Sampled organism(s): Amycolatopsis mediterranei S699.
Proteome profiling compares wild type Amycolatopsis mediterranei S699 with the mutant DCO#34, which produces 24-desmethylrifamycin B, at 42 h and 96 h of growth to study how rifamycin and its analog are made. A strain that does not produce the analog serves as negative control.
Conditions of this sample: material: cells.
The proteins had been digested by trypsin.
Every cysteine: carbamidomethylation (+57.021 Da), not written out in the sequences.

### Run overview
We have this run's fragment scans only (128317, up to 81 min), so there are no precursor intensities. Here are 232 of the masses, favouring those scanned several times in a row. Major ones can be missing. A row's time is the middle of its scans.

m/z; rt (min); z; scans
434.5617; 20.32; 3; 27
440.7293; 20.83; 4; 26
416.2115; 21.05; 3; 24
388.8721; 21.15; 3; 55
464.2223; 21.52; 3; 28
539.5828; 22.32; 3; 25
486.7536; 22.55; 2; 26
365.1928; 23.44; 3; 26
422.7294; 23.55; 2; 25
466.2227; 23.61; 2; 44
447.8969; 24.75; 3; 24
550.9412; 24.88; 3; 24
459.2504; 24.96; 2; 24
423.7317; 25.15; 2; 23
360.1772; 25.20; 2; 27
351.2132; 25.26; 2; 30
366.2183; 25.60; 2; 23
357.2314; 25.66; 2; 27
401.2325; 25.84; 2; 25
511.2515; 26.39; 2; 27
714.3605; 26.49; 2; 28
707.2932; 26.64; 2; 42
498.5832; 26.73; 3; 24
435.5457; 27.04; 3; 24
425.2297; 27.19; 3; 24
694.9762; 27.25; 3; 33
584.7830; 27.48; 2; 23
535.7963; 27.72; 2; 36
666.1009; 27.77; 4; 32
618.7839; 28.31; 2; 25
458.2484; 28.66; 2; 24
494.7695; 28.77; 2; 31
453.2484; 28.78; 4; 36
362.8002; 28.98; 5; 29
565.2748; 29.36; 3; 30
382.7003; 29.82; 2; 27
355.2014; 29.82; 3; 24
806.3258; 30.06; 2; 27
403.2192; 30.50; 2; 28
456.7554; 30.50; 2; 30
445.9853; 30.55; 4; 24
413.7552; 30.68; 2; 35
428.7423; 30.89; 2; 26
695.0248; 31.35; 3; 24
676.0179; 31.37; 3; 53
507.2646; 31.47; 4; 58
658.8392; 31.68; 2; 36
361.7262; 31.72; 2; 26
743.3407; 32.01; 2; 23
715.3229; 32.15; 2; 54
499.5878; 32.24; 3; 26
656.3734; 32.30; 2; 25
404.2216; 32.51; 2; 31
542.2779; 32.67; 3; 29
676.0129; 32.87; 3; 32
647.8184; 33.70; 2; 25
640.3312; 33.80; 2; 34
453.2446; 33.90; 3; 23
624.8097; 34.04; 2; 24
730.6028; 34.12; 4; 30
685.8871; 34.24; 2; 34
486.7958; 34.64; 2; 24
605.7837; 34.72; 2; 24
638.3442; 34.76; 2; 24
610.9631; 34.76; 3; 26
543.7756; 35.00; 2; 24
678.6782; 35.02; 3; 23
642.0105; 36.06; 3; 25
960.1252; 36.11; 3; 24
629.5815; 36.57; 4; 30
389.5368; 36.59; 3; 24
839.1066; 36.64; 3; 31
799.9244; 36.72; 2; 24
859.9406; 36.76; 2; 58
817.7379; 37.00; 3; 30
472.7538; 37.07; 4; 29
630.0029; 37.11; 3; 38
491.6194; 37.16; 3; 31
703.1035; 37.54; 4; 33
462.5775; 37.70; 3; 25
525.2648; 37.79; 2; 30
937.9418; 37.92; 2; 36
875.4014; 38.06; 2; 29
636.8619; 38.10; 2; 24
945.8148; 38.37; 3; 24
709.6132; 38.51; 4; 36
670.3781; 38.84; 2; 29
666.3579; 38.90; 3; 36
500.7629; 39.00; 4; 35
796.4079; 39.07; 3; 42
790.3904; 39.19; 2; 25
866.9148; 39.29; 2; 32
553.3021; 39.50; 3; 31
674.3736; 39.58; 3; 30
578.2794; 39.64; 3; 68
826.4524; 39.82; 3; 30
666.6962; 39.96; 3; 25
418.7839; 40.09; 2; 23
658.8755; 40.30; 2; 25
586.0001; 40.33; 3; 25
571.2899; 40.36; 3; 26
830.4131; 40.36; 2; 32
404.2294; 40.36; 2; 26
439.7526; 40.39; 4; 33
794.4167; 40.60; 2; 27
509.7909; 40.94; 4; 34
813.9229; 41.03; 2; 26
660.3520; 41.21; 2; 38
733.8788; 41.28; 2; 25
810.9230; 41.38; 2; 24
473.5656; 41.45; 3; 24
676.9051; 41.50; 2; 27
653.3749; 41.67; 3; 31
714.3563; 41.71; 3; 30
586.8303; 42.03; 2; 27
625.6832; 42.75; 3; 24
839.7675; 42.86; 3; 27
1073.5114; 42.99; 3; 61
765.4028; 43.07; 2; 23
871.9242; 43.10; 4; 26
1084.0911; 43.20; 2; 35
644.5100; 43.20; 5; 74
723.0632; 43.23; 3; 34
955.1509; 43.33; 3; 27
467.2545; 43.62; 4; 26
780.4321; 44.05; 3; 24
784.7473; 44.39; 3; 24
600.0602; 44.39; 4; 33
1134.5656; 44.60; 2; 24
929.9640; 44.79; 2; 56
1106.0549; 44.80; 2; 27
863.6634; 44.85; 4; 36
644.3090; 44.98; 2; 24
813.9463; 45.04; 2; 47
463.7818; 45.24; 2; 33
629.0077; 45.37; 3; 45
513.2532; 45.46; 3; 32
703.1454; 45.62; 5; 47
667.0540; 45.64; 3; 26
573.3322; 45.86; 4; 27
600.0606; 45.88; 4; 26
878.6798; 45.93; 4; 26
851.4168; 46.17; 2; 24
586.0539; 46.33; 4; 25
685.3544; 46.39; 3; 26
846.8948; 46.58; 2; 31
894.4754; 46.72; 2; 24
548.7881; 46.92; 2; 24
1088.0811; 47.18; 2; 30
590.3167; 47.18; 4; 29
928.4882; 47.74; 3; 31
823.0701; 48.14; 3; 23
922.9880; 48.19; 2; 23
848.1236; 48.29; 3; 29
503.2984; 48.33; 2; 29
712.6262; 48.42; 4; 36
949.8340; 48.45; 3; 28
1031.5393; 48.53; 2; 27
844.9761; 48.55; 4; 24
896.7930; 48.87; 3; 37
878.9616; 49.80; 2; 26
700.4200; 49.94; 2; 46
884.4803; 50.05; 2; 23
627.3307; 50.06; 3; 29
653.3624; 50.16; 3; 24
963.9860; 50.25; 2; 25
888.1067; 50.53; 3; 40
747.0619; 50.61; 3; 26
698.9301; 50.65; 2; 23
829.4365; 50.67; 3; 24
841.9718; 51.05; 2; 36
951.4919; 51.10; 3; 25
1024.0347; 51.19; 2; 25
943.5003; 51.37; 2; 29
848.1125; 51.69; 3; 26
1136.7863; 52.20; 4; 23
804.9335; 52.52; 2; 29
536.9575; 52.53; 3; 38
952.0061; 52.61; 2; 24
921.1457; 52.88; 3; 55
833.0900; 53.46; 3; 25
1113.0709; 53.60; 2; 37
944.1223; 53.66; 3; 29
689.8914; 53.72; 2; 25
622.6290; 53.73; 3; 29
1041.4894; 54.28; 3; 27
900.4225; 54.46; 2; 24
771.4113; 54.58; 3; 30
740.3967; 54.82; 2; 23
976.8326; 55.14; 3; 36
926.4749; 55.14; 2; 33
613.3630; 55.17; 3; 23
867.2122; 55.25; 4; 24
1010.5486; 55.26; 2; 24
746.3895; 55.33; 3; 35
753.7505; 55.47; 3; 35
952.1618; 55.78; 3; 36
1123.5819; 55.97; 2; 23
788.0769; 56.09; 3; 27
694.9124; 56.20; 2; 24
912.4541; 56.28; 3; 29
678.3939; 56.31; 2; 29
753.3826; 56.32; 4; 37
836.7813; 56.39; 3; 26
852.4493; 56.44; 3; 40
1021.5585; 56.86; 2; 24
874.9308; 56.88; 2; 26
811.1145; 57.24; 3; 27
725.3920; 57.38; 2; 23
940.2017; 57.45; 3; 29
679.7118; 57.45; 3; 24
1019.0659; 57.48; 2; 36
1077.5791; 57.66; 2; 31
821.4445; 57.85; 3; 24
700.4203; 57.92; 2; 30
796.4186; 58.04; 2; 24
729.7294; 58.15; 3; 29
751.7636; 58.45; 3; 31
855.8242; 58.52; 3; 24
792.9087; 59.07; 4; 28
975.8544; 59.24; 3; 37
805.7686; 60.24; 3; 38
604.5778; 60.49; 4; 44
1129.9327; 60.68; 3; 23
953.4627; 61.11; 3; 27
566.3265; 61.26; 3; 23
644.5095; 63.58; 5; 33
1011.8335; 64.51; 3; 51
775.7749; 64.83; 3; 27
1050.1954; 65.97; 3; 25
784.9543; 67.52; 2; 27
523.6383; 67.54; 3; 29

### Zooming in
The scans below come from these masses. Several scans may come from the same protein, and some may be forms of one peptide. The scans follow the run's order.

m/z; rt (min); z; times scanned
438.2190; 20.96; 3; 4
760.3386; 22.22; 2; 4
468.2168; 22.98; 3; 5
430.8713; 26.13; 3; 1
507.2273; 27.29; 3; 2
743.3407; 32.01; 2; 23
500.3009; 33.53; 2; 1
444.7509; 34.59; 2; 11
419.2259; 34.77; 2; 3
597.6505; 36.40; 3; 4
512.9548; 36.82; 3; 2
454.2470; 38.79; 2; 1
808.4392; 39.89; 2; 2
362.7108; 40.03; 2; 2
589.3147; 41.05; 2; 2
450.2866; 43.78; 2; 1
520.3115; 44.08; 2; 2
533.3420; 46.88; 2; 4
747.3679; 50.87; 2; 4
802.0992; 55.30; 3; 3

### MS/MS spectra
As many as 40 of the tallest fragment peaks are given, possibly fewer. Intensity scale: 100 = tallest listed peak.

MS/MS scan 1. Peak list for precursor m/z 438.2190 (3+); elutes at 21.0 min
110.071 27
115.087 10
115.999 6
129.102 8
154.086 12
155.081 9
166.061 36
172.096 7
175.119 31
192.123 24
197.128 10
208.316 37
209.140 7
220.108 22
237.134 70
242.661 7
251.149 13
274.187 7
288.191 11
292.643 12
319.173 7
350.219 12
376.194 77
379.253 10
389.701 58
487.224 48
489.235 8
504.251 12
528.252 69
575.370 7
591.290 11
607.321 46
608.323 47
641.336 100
Peptide candidates: unassigned

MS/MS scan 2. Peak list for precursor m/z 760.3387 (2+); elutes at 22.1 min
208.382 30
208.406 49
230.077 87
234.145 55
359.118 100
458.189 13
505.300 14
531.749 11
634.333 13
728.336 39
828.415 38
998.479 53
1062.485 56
Peptide candidates:
  NDEVSM[Oxidation]GHEATVSK, high, 99%
Fragment annotation:
230.077,b_2
234.145,y_2
359.118,b_3
458.189,b_4
505.300,y_5
531.749,y_10^2
634.333,y_6
728.336,precursor-CH4SO^2
828.415,y_8
1062.485,y_10

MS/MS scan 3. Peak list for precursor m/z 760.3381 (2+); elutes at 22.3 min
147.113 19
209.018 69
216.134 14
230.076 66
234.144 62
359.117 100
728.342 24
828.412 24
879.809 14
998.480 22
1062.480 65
Same precursor as scan 2 and at about the same time. Shared peaks include scan 2's b_2, b_3, y_2, y_8 and y_10.
Peptide candidates:
  NDEVSM[Oxidation]GHEATVSK, fairly high, 90%
Fragment annotation:
147.113,y_1
216.134,y_2-H2O
230.076,b_2
234.144,y_2
359.117,b_3
828.412,y_8
998.480,y_10-CH4SO
1062.480,y_10

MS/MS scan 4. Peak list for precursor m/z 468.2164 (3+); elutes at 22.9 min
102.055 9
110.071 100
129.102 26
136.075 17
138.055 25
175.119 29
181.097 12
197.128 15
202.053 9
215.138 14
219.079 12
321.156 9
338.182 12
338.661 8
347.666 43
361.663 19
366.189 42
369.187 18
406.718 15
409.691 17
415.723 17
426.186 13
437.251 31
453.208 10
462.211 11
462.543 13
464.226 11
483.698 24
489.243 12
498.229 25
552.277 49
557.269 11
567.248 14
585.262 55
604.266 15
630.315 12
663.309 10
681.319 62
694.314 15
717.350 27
Peptide candidates:
  RPDESHEDVYR, high, 99%
Fragment annotation:
102.055,immonium E
110.071,immonium H
136.075,immonium Y
175.119,y_1
321.156,y_2-NH3
338.182,y_2
361.663,b_6^2
369.187,b_3
409.691,y_6^2
426.186,b_7^2
437.251,y_3
453.208,y_7^2
462.211,precursor-H2O^3
462.543,precursor-NH3^3
483.698,b_8^2
498.229,b_4
552.277,y_4
557.269,a_5
567.248,b_5-H2O
585.262,b_5
663.309,y_5-H2O
681.319,y_5

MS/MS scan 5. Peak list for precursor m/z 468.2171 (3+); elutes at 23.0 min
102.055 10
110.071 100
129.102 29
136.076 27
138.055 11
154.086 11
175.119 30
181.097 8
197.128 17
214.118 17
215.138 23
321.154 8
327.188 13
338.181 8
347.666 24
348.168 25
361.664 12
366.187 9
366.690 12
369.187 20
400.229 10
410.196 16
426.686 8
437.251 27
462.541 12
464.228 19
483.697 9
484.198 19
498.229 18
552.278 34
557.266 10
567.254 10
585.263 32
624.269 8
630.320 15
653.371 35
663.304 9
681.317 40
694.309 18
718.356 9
The same precursor as scan 4 and at about the same time. The peaks in common include scan 4's b_5, b_6^2, b_8^2, y_1, y_2, y_3, y_4 and y_5.
Peptide candidates:
  RPDESHEDVYR, high, 99%
Fragment annotation:
102.055,immonium E
110.071,immonium H
136.076,immonium Y
175.119,y_1
321.154,y_2-NH3
338.181,y_2
361.664,b_6^2
369.187,b_3
437.251,y_3
462.541,precursor-NH3^3
483.697,b_8^2
498.229,b_4
552.278,y_4
557.266,a_5
567.254,b_5-H2O
585.263,b_5
663.304,y_5-H2O
681.317,y_5

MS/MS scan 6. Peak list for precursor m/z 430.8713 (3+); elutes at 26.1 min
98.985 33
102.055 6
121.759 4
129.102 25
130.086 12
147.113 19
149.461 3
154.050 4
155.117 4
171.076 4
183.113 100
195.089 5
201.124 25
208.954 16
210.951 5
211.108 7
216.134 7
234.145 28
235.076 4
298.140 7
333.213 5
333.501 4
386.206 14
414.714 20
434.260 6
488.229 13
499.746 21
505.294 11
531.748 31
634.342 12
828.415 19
Compared with scan 3, this peptide measures about 229.07 Da lighter. Recurring here: that scan's y_1, y_2 and y_8.
Peptide candidates:
  EVSM[Oxidation]GHEATVSK, high, 99%
Fragment annotation:
102.055,a_1
129.102,y_1-H2O
130.086,y_1-NH3
147.113,y_1
195.089,internal GH
201.124,a_2
211.108,b_2-H2O
216.134,y_2-H2O
234.145,y_2
235.076,internal SM[Oxidation]
298.140,b_3-H2O
333.213,y_3
386.206,y_7^2
414.714,y_8^2
434.260,y_4
488.229,y_9^2
499.746,y_10-CH4SO^2
505.294,y_5
531.748,y_10^2
634.342,y_6
828.415,y_8

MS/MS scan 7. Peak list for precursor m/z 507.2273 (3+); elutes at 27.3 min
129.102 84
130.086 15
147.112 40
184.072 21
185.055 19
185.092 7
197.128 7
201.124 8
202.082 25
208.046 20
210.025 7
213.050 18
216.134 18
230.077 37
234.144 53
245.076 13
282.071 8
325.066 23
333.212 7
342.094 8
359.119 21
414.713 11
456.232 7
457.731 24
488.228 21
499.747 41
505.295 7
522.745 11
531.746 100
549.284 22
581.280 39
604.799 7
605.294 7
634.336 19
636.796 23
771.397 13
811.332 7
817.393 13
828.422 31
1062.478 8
The same neutral mass as scan 3, at another charge, but 5 min later. Recurring here: scan 3's b_2, b_3, y_1, y_2, y_8 and y_10.
Peptide candidates:
  NDEVSM[Oxidation]GHEATVSK, high, 99%
Fragment annotation:
129.102,y_1-H2O
130.086,y_1-NH3
147.112,y_1
201.124,internal TV
202.082,a_2
213.050,b_2-NH3
216.134,y_2-H2O
230.077,b_2
234.144,y_2
245.076,internal DE
333.212,y_3
342.094,b_3-NH3
359.119,b_3
414.713,y_8^2
456.232,y_9-CH4SO^2
488.228,y_9^2
499.747,y_10-CH4SO^2
505.295,y_5
522.745,y_10-H2O^2
531.746,y_10^2
549.284,y_11-CH4SO^2
581.280,y_11^2
634.336,y_6
636.796,y_12-H2O^2
771.397,y_7
828.422,y_8
1062.478,y_10

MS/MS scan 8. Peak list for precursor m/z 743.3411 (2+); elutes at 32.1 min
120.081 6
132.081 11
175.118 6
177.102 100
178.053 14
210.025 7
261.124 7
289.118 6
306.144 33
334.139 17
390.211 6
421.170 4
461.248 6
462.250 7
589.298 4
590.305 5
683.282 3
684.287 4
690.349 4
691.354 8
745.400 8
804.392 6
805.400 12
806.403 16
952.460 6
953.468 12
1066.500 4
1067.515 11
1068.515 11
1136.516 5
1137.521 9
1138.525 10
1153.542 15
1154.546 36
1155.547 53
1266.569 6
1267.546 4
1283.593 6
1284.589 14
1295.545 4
Peptide candidates: no reliable match

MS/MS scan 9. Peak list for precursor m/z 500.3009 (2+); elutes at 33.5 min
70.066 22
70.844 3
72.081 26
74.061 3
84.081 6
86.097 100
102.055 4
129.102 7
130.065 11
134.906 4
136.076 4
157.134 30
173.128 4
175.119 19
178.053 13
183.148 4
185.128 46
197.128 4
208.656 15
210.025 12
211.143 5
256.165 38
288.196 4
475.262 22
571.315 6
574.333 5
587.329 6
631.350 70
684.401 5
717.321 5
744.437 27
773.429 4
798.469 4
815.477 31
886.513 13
Peptide candidates:
  IAALGVSAAAR, high, 99%
Fragment annotation:
72.081,immonium V
86.097,immonium L/I
157.134,a_2
175.119,y_1
185.128,b_2
256.165,b_3
475.262,y_5
574.333,y_6
631.350,y_7
744.437,y_8
815.477,y_9
886.513,y_10

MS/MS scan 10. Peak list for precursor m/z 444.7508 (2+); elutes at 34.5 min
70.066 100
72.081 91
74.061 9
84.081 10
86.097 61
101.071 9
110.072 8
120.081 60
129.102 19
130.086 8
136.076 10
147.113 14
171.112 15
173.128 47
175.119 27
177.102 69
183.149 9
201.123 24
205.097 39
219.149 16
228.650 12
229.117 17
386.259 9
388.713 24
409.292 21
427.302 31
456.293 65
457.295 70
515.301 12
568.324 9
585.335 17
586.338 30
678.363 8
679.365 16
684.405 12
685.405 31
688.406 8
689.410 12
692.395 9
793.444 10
Peptide candidates:
  GFVEPIAR, high, 99%
Fragment annotation:
70.066,immonium P
72.081,immonium V
86.097,immonium L/I
120.081,immonium F
175.119,y_1
177.102,a_2
201.123,internal VE-CO
205.097,b_2
228.650,y_4^2
229.117,internal VE
456.293,y_4
585.335,y_5
684.405,y_6

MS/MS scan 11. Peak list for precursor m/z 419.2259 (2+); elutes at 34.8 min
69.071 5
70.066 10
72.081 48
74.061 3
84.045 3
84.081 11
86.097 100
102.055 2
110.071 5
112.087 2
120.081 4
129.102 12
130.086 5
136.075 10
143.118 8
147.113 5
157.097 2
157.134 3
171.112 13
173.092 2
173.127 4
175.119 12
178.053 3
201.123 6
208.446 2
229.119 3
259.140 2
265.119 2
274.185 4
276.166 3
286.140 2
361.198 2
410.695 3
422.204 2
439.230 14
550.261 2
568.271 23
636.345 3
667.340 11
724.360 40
Peptide candidates:
  IGVEYTR, high, 99%
Fragment annotation:
72.081,immonium V
74.061,immonium T
84.045,immonium E-H2O
86.097,immonium L/I
102.055,immonium E
112.087,immonium R-NH3
129.102,internal GV-CO
136.075,immonium Y
143.118,a_2
157.097,internal GV
171.112,b_2
175.119,y_1
201.123,internal VE-CO
229.119,internal VE
259.140,y_2-NH3
265.119,internal YT
276.166,y_2
286.140,internal GVE
422.204,y_3-NH3
439.230,y_3
550.261,y_4-H2O
568.271,y_4
667.340,y_5
724.360,y_6

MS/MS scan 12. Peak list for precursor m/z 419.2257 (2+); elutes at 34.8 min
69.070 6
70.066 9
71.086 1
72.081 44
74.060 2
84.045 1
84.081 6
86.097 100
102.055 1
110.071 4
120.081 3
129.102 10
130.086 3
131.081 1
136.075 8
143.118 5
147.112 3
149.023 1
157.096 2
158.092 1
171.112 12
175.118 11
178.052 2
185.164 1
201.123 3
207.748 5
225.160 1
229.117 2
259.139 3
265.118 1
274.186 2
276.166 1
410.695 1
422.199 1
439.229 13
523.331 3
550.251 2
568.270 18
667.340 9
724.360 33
Same precursor as scan 11 and at about the same time. The peaks in common include scan 11's b_2, y_1, y_2, y_3, y_4, y_5 and y_6.
Peptide candidates:
  IGVEYTR, high, 99%
Fragment annotation:
72.081,immonium V
74.060,immonium T
84.045,immonium E-H2O
86.097,immonium L/I
102.055,immonium E
129.102,internal GV-CO
136.075,immonium Y
143.118,a_2
157.096,internal GV
158.092,y_1-NH3
171.112,b_2
175.118,y_1
201.123,internal VE-CO
229.117,internal VE
259.139,y_2-NH3
265.118,internal YT
276.166,y_2
422.199,y_3-NH3
439.229,y_3
568.270,y_4
667.340,y_5
724.360,y_6

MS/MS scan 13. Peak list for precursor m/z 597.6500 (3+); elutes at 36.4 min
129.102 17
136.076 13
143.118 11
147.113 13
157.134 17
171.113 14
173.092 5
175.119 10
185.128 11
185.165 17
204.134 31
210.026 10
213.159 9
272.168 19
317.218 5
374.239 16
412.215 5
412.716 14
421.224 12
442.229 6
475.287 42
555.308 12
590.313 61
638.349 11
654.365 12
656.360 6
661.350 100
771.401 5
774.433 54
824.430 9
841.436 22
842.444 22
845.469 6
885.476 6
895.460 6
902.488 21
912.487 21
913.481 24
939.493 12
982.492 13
Peptide candidates: no confident match

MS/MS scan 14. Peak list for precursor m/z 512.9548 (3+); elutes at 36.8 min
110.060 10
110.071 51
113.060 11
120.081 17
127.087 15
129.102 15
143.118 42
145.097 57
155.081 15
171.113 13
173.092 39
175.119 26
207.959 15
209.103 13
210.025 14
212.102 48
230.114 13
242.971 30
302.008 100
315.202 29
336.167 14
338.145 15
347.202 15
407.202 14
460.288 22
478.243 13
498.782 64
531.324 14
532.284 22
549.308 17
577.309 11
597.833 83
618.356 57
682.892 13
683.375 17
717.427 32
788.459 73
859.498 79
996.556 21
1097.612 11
Peptide candidates:
  ATGIPTHAAVSALTAR, high, 99%
Fragment annotation:
110.071,immonium H
143.118,internal GI-CO
145.097,a_2
155.081,b_2-H2O
171.113,internal GI
173.092,b_2
175.119,y_1
209.103,internal HA
212.102,b_3-H2O
230.114,b_3
336.167,internal PTH
347.202,y_3
407.202,internal PTHA
460.288,y_4
478.243,internal PTHAA
498.782,y_10^2
531.324,y_5
549.308,y_11^2
577.309,internal PTHAAV
597.833,y_12^2
618.356,y_6
682.892,y_14^2
717.427,y_7
788.459,y_8
859.498,y_9
996.556,y_10
1097.612,y_11

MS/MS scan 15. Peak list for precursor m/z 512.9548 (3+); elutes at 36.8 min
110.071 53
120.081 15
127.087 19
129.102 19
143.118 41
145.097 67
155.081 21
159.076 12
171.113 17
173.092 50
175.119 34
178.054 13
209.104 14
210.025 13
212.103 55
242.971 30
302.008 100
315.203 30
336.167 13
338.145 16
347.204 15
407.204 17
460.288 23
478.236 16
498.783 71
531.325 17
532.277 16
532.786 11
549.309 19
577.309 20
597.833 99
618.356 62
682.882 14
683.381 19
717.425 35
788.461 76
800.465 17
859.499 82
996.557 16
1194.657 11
The same precursor as scan 14 and at about the same time. Recurring here: that scan's y_7, y_8, y_9, y_10, y_10^2, y_11^2, y_12^2 and y_14^2.
Peptide candidates:
  ATGIPTHAAVSALTAR, high, 99%
Fragment annotation:
110.071,immonium H
143.118,internal GI-CO
145.097,a_2
155.081,b_2-H2O
159.076,internal TG
171.113,internal GI
173.092,b_2
175.119,y_1
209.104,internal HA
212.103,b_3-H2O
336.167,internal PTH
347.204,y_3
407.204,internal PTHA
460.288,y_4
498.783,y_10^2
531.325,y_5
549.309,y_11^2
577.309,internal PTHAAV
597.833,y_12^2
618.356,y_6
682.882,y_14^2
683.381,y_14^2 M+1
717.425,y_7
788.461,y_8
859.499,y_9
996.557,y_10
1194.657,y_12

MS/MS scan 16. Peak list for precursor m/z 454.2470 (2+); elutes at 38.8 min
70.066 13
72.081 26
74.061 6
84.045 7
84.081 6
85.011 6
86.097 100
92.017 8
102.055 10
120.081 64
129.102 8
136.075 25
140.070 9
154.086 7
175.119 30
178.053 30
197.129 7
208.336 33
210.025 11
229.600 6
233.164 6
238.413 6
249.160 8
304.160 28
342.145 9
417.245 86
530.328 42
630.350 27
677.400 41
Peptide candidates:
  ETFLLER, high, 99%
Fragment annotation:
74.061,immonium T
84.045,immonium E-H2O
86.097,immonium L/I
102.055,a_1
120.081,immonium F
175.119,y_1
304.160,y_2
417.245,y_3
530.328,y_4
677.400,y_5

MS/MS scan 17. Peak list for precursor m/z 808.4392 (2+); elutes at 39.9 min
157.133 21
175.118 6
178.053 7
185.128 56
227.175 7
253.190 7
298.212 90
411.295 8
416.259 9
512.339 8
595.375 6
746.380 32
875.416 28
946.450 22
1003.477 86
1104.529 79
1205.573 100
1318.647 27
Peptide candidates:
  ALLLTTGAESNEAAVR, high, 99%
Fragment annotation:
157.133,a_2
175.118,y_1
185.128,b_2
227.175,internal LL
298.212,b_3
411.295,b_4
416.259,y_4
512.339,b_5
595.375,b_6-H2O
746.380,y_7
875.416,y_8
946.450,y_9
1003.477,y_10
1104.529,y_11
1205.573,y_12
1318.647,y_13

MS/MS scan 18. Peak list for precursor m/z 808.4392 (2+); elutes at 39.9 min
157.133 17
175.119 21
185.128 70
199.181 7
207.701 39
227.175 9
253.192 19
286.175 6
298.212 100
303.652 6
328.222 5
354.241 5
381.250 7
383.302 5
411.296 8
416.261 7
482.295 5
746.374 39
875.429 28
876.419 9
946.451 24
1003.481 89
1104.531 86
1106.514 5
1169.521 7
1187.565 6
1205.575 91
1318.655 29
The same precursor as scan 17 and at about the same time. Shared peaks include that scan's y_4, y_7, y_8, y_9, y_10, y_11, y_12 and y_13.
Peptide candidates:
  ALLLTTGAESNEAAVR, high, 99%
Fragment annotation:
157.133,a_2
175.119,y_1
185.128,b_2
199.181,internal LL-CO
227.175,internal LL
298.212,b_3
328.222,internal LLT
383.302,a_4
411.296,b_4
416.261,y_4
746.374,y_7
875.429,y_8
946.451,y_9
1003.481,y_10
1104.531,y_11
1187.565,y_12-H2O
1205.575,y_12
1318.655,y_13

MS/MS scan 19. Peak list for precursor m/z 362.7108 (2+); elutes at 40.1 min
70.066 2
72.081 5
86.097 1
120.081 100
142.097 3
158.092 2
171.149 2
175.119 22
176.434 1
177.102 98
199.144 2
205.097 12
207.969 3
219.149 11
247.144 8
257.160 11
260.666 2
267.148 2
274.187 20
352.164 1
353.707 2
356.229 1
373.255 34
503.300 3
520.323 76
Peptide candidates: none found

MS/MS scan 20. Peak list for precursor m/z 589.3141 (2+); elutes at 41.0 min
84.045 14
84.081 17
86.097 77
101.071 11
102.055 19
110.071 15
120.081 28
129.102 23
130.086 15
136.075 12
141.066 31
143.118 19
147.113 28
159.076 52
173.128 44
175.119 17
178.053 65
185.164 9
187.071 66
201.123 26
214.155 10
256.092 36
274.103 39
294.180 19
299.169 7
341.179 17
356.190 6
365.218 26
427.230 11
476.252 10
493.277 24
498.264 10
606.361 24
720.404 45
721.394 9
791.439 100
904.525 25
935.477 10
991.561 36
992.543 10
Peptide candidates:
  GESLANLQAFK, high, 99%
Fragment annotation:
84.045,immonium E-H2O
84.081,immonium K-NH3
86.097,immonium L/I
101.071,immonium Q
102.055,immonium E
120.081,immonium F
129.102,y_1-H2O
130.086,y_1-NH3
147.113,y_1
159.076,a_2
173.128,internal SL-CO
187.071,b_2
201.123,internal SL
256.092,b_3-H2O
274.103,b_3
294.180,y_2
299.169,internal LAN
356.190,internal NLQ
365.218,y_3
427.230,internal ANLQ
476.252,y_4-NH3
493.277,y_4
606.361,y_5
720.404,y_6
791.439,y_7
904.525,y_8
991.561,y_9

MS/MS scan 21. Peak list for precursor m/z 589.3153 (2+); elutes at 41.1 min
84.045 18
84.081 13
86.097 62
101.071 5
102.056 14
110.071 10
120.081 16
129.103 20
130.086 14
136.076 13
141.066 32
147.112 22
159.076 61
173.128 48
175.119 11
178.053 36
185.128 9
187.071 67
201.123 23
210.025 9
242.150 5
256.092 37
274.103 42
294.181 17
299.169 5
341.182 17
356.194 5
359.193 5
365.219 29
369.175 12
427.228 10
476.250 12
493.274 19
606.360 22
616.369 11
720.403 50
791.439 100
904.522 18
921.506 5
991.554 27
Same precursor as scan 20 and at about the same time. The peaks in common include that scan's y_2, y_3, y_4, y_5, y_6, y_7, y_8 and y_9.
Peptide candidates:
  GESLANLQAFK, high, 99%
Fragment annotation:
84.045,immonium E-H2O
84.081,immonium K-NH3
86.097,immonium L/I
101.071,immonium Q
102.056,immonium E
120.081,immonium F
129.103,y_1-H2O
130.086,y_1-NH3
147.112,y_1
159.076,a_2
173.128,internal SL-CO
185.128,internal LA
187.071,b_2
201.123,internal SL
242.150,internal LQ
256.092,b_3-H2O
274.103,b_3
294.181,y_2
299.169,internal LAN
356.194,internal NLQ
365.219,y_3
369.175,b_4-H2O
427.228,internal ANLQ
476.250,y_4-NH3
493.274,y_4
606.360,y_5
720.403,y_6
791.439,y_7
904.522,y_8
991.554,y_9

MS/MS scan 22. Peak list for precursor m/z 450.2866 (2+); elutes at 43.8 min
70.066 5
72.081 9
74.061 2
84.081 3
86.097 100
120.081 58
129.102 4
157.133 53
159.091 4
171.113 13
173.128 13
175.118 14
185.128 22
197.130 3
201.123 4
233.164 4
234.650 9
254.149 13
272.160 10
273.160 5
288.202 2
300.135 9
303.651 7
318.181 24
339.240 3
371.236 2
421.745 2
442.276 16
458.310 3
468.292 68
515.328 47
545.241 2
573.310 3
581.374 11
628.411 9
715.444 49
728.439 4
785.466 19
Peptide candidates:
  ALSLGAVLR, high, 99%
Fragment annotation:
72.081,immonium V
86.097,immonium L/I
157.133,a_2
173.128,internal LS-CO
175.118,y_1
185.128,b_2
201.123,internal LS
254.149,b_3-H2O
272.160,b_3
288.202,y_2
458.310,y_4
515.328,y_5
628.411,y_6
715.444,y_7
Likely co-fragmented peptide: IGFLPPVR [z=2] - b_2 171.113, b_3 318.181, y_3 371.236, y_4 468.292, y_5 581.374, y_6 728.439, y_7 785.466

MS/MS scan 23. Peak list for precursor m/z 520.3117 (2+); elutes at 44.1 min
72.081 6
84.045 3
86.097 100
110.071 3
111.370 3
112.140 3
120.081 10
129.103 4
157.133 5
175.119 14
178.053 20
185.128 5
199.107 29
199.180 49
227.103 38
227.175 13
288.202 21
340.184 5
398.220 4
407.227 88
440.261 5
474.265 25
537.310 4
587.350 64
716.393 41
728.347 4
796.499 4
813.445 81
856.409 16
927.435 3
Peptide candidates:
  LLPELGEIR, high, 99%
Fragment annotation:
84.045,immonium E-H2O
86.097,immonium L/I
175.119,y_1
199.107,internal PE-CO
199.180,a_2
227.103,internal PE
227.175,b_2
288.202,y_2
340.184,internal LPE
398.220,y_7-H2O^2
407.227,y_7^2
474.265,y_4
587.350,y_5
716.393,y_6
813.445,y_7

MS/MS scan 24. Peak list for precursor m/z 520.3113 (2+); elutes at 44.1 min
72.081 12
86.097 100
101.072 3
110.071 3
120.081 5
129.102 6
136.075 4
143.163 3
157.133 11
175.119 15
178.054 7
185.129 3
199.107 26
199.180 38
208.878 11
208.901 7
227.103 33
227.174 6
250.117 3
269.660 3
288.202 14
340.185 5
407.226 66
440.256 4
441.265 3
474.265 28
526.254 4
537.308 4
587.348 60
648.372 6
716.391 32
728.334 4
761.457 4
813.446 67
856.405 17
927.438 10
Same precursor as scan 23 and at about the same time. Recurring here: that scan's b_2, y_1, y_2, y_4, y_5, y_6, y_7 and y_7^2.
Peptide candidates:
  LLPELGEIR, high, 99%
Fragment annotation:
86.097,immonium L/I
175.119,y_1
199.107,internal PE-CO
199.180,a_2
227.103,internal PE
227.174,b_2
288.202,y_2
340.185,internal LPE
407.226,y_7^2
474.265,y_4
587.348,y_5
716.391,y_6
813.446,y_7

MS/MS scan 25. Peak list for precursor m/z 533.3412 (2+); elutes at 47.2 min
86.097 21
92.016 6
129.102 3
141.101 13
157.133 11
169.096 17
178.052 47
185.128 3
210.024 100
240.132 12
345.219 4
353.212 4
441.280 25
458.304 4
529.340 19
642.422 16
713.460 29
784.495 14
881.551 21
Peptide candidates:
  ALPAALALAVR, high, 99%
Fragment annotation:
86.097,immonium L/I
141.101,internal PA-CO
157.133,a_2
169.096,internal PA
185.128,b_2
240.132,internal PAA
345.219,y_3
353.212,b_4
441.280,y_9^2
458.304,y_4
529.340,y_5
642.422,y_6
713.460,y_7
784.495,y_8
881.551,y_9

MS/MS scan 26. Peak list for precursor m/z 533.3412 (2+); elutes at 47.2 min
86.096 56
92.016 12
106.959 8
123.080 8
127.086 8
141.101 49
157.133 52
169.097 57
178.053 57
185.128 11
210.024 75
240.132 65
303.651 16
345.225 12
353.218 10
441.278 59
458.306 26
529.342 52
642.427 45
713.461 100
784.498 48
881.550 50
The same precursor as scan 25 and at about the same time. Shared peaks include that scan's y_3, y_4, y_5, y_6, y_7, y_8, y_9 and y_9^2.
Peptide candidates:
  ALPAALALAVR, high, 99%
Fragment annotation:
86.096,immonium L/I
141.101,internal PA-CO
157.133,a_2
169.097,internal PA
185.128,b_2
240.132,internal PAA
345.225,y_3
353.218,b_4
441.278,y_9^2
458.306,y_4
529.342,y_5
642.427,y_6
713.461,y_7
784.498,y_8
881.550,y_9

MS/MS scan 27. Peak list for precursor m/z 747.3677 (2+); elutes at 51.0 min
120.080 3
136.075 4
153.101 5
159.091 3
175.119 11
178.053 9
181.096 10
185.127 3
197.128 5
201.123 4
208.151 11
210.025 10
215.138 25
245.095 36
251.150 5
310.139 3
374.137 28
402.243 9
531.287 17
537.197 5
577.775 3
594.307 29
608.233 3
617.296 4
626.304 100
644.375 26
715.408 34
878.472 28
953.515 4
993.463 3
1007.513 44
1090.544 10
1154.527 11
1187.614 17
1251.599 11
Peptide candidates:
  ELPM[Oxidation]EYALELNR, high, 99%
Fragment annotation:
136.075,immonium Y
175.119,y_1
185.127,internal AL
215.138,a_2
245.095,internal PM[Oxidation]
374.137,internal PM[Oxidation]E
402.243,y_3
531.287,y_4
537.197,internal PM[Oxidation]EY
577.775,y_9^2
594.307,y_10-CH4SO^2
608.233,internal PM[Oxidation]EYA
617.296,y_10-H2O^2
626.304,y_10^2
644.375,y_5
715.408,y_6
878.472,y_7
1007.513,y_8
1090.544,y_9-CH4SO
1251.599,y_10

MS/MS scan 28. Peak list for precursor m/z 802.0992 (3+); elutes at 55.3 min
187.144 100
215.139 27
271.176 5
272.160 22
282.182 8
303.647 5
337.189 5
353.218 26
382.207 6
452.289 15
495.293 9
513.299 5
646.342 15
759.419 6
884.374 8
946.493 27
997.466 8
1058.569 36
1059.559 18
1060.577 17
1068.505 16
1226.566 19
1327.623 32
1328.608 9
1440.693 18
Peptide candidates:
  TLGAGLPLAAVLTSAAIEQEAHDR, fairly high, 90%
Fragment annotation:
187.144,a_2
215.139,b_2
272.160,b_3
282.182,internal PLA
353.218,internal PLAA
382.207,b_5-H2O
495.293,b_6-H2O
513.299,b_6
884.374,y_7
946.493,y_18^2
997.466,y_8
1058.569,y_21-NH3^2
1068.505,y_9
1226.566,y_11
1327.623,y_12
1440.693,y_13

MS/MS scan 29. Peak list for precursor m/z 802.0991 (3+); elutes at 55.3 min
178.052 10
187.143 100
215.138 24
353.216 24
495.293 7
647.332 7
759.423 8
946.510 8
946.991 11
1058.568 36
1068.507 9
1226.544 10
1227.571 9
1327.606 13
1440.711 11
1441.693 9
The same precursor as scan 28 and at about the same time. Shared peaks include scan 28's b_2, y_9, y_12, y_13 and y_18^2.
Peptide candidates:
  TLGAGLPLAAVLTSAAIEQEAHDR, low, 60%
Fragment annotation:
187.143,a_2
215.138,b_2
353.216,internal PLAA
495.293,b_6-H2O
946.510,y_18^2
1058.568,y_21-NH3^2
1068.507,y_9
1327.606,y_12
1440.711,y_13

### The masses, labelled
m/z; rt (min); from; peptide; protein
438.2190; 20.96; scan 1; not assigned; -
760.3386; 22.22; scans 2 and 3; NDEVSM[Oxidation]GHEATVSK; Fe-S cluster assembly protein SufB (A0A9R0U827)
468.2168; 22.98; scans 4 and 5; RPDESHEDVYR; YbjN domain-containing protein (A0A9R0NQV6)
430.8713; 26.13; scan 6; EVSM[Oxidation]GHEATVSK; Fe-S cluster assembly protein SufB (A0A9R0U827)
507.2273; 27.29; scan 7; NDEVSM[Oxidation]GHEATVSK; Fe-S cluster assembly protein SufB (A0A9R0U827)
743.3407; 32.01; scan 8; not assigned; -
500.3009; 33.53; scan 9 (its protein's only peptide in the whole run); IAALGVSAAAR; LuxR family transcriptional regulator fused with ATPase domain (A0A9R0U7V4) (rests on one peptide)
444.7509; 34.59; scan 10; GFVEPIAR; Fe-S cluster assembly protein SufB (A0A9R0U827)
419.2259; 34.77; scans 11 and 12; IGVEYTR; rifL
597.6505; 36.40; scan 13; not assigned; -
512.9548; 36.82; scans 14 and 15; ATGIPTHAAVSALTAR; rifL
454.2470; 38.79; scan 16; ETFLLER; Glycosyl transferase (A0A9R0NRZ4)
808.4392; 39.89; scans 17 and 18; ALLLTTGAESNEAAVR; 2,2-dialkylglycine decarboxylase (A0A9R0NQI0)
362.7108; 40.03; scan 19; not assigned; -
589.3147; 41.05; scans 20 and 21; GESLANLQAFK; YbjN domain-containing protein (A0A9R0NQV6)
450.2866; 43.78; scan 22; ALSLGAVLR; 2,2-dialkylglycine decarboxylase (A0A9R0NQI0)
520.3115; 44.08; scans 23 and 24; LLPELGEIR; rifL
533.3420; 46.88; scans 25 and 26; ALPAALALAVR; Glycosyl transferase (A0A9R0NRZ4)
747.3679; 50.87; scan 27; ELPM[Oxidation]EYALELNR; Fe-S cluster assembly protein SufB (A0A9R0U827)
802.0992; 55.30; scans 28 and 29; TLGAGLPLAAVLTSAAIEQEAHDR; 2,2-dialkylglycine decarboxylase (A0A9R0NQI0)

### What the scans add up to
- Scans 2, 3, 6, 7, 10 and 27: 4 peptides of Fe-S cluster assembly protein SufB (RAM_14380, A0A9R0U827). These scans cover residues 413-426 and 452-471 of its 482 residues.
- Scans 4, 5, 20 and 21: 2 peptides of YbjN domain-containing protein (RAM_02335, A0A9R0NQV6). These scans cover residues 58-68 and 144-154 of its 170 residues.
- Scans 11, 12, 14, 15, 23 and 24: 3 peptides of Putative UDP-kanosamine synthase oxidoreductase subunit (rifL, Q7BUE1). These scans cover residues 47-62, 134-142 and 303-309 of its 358 residues.
- Scans 16, 25 and 26: 2 peptides of Glycosyl transferase (RAM_05140, A0A9R0NRZ4). These scans cover residues 239-245 and 263-273 of its 836 residues.
- Scans 17, 18, 22 and 28: 3 peptides of 2,2-dialkylglycine decarboxylase (RAM_01410, A0A9R0NQI0). These scans cover residues 101-116, 270-293 and 327-335 of its 433 residues. Scan 29 may belong here too.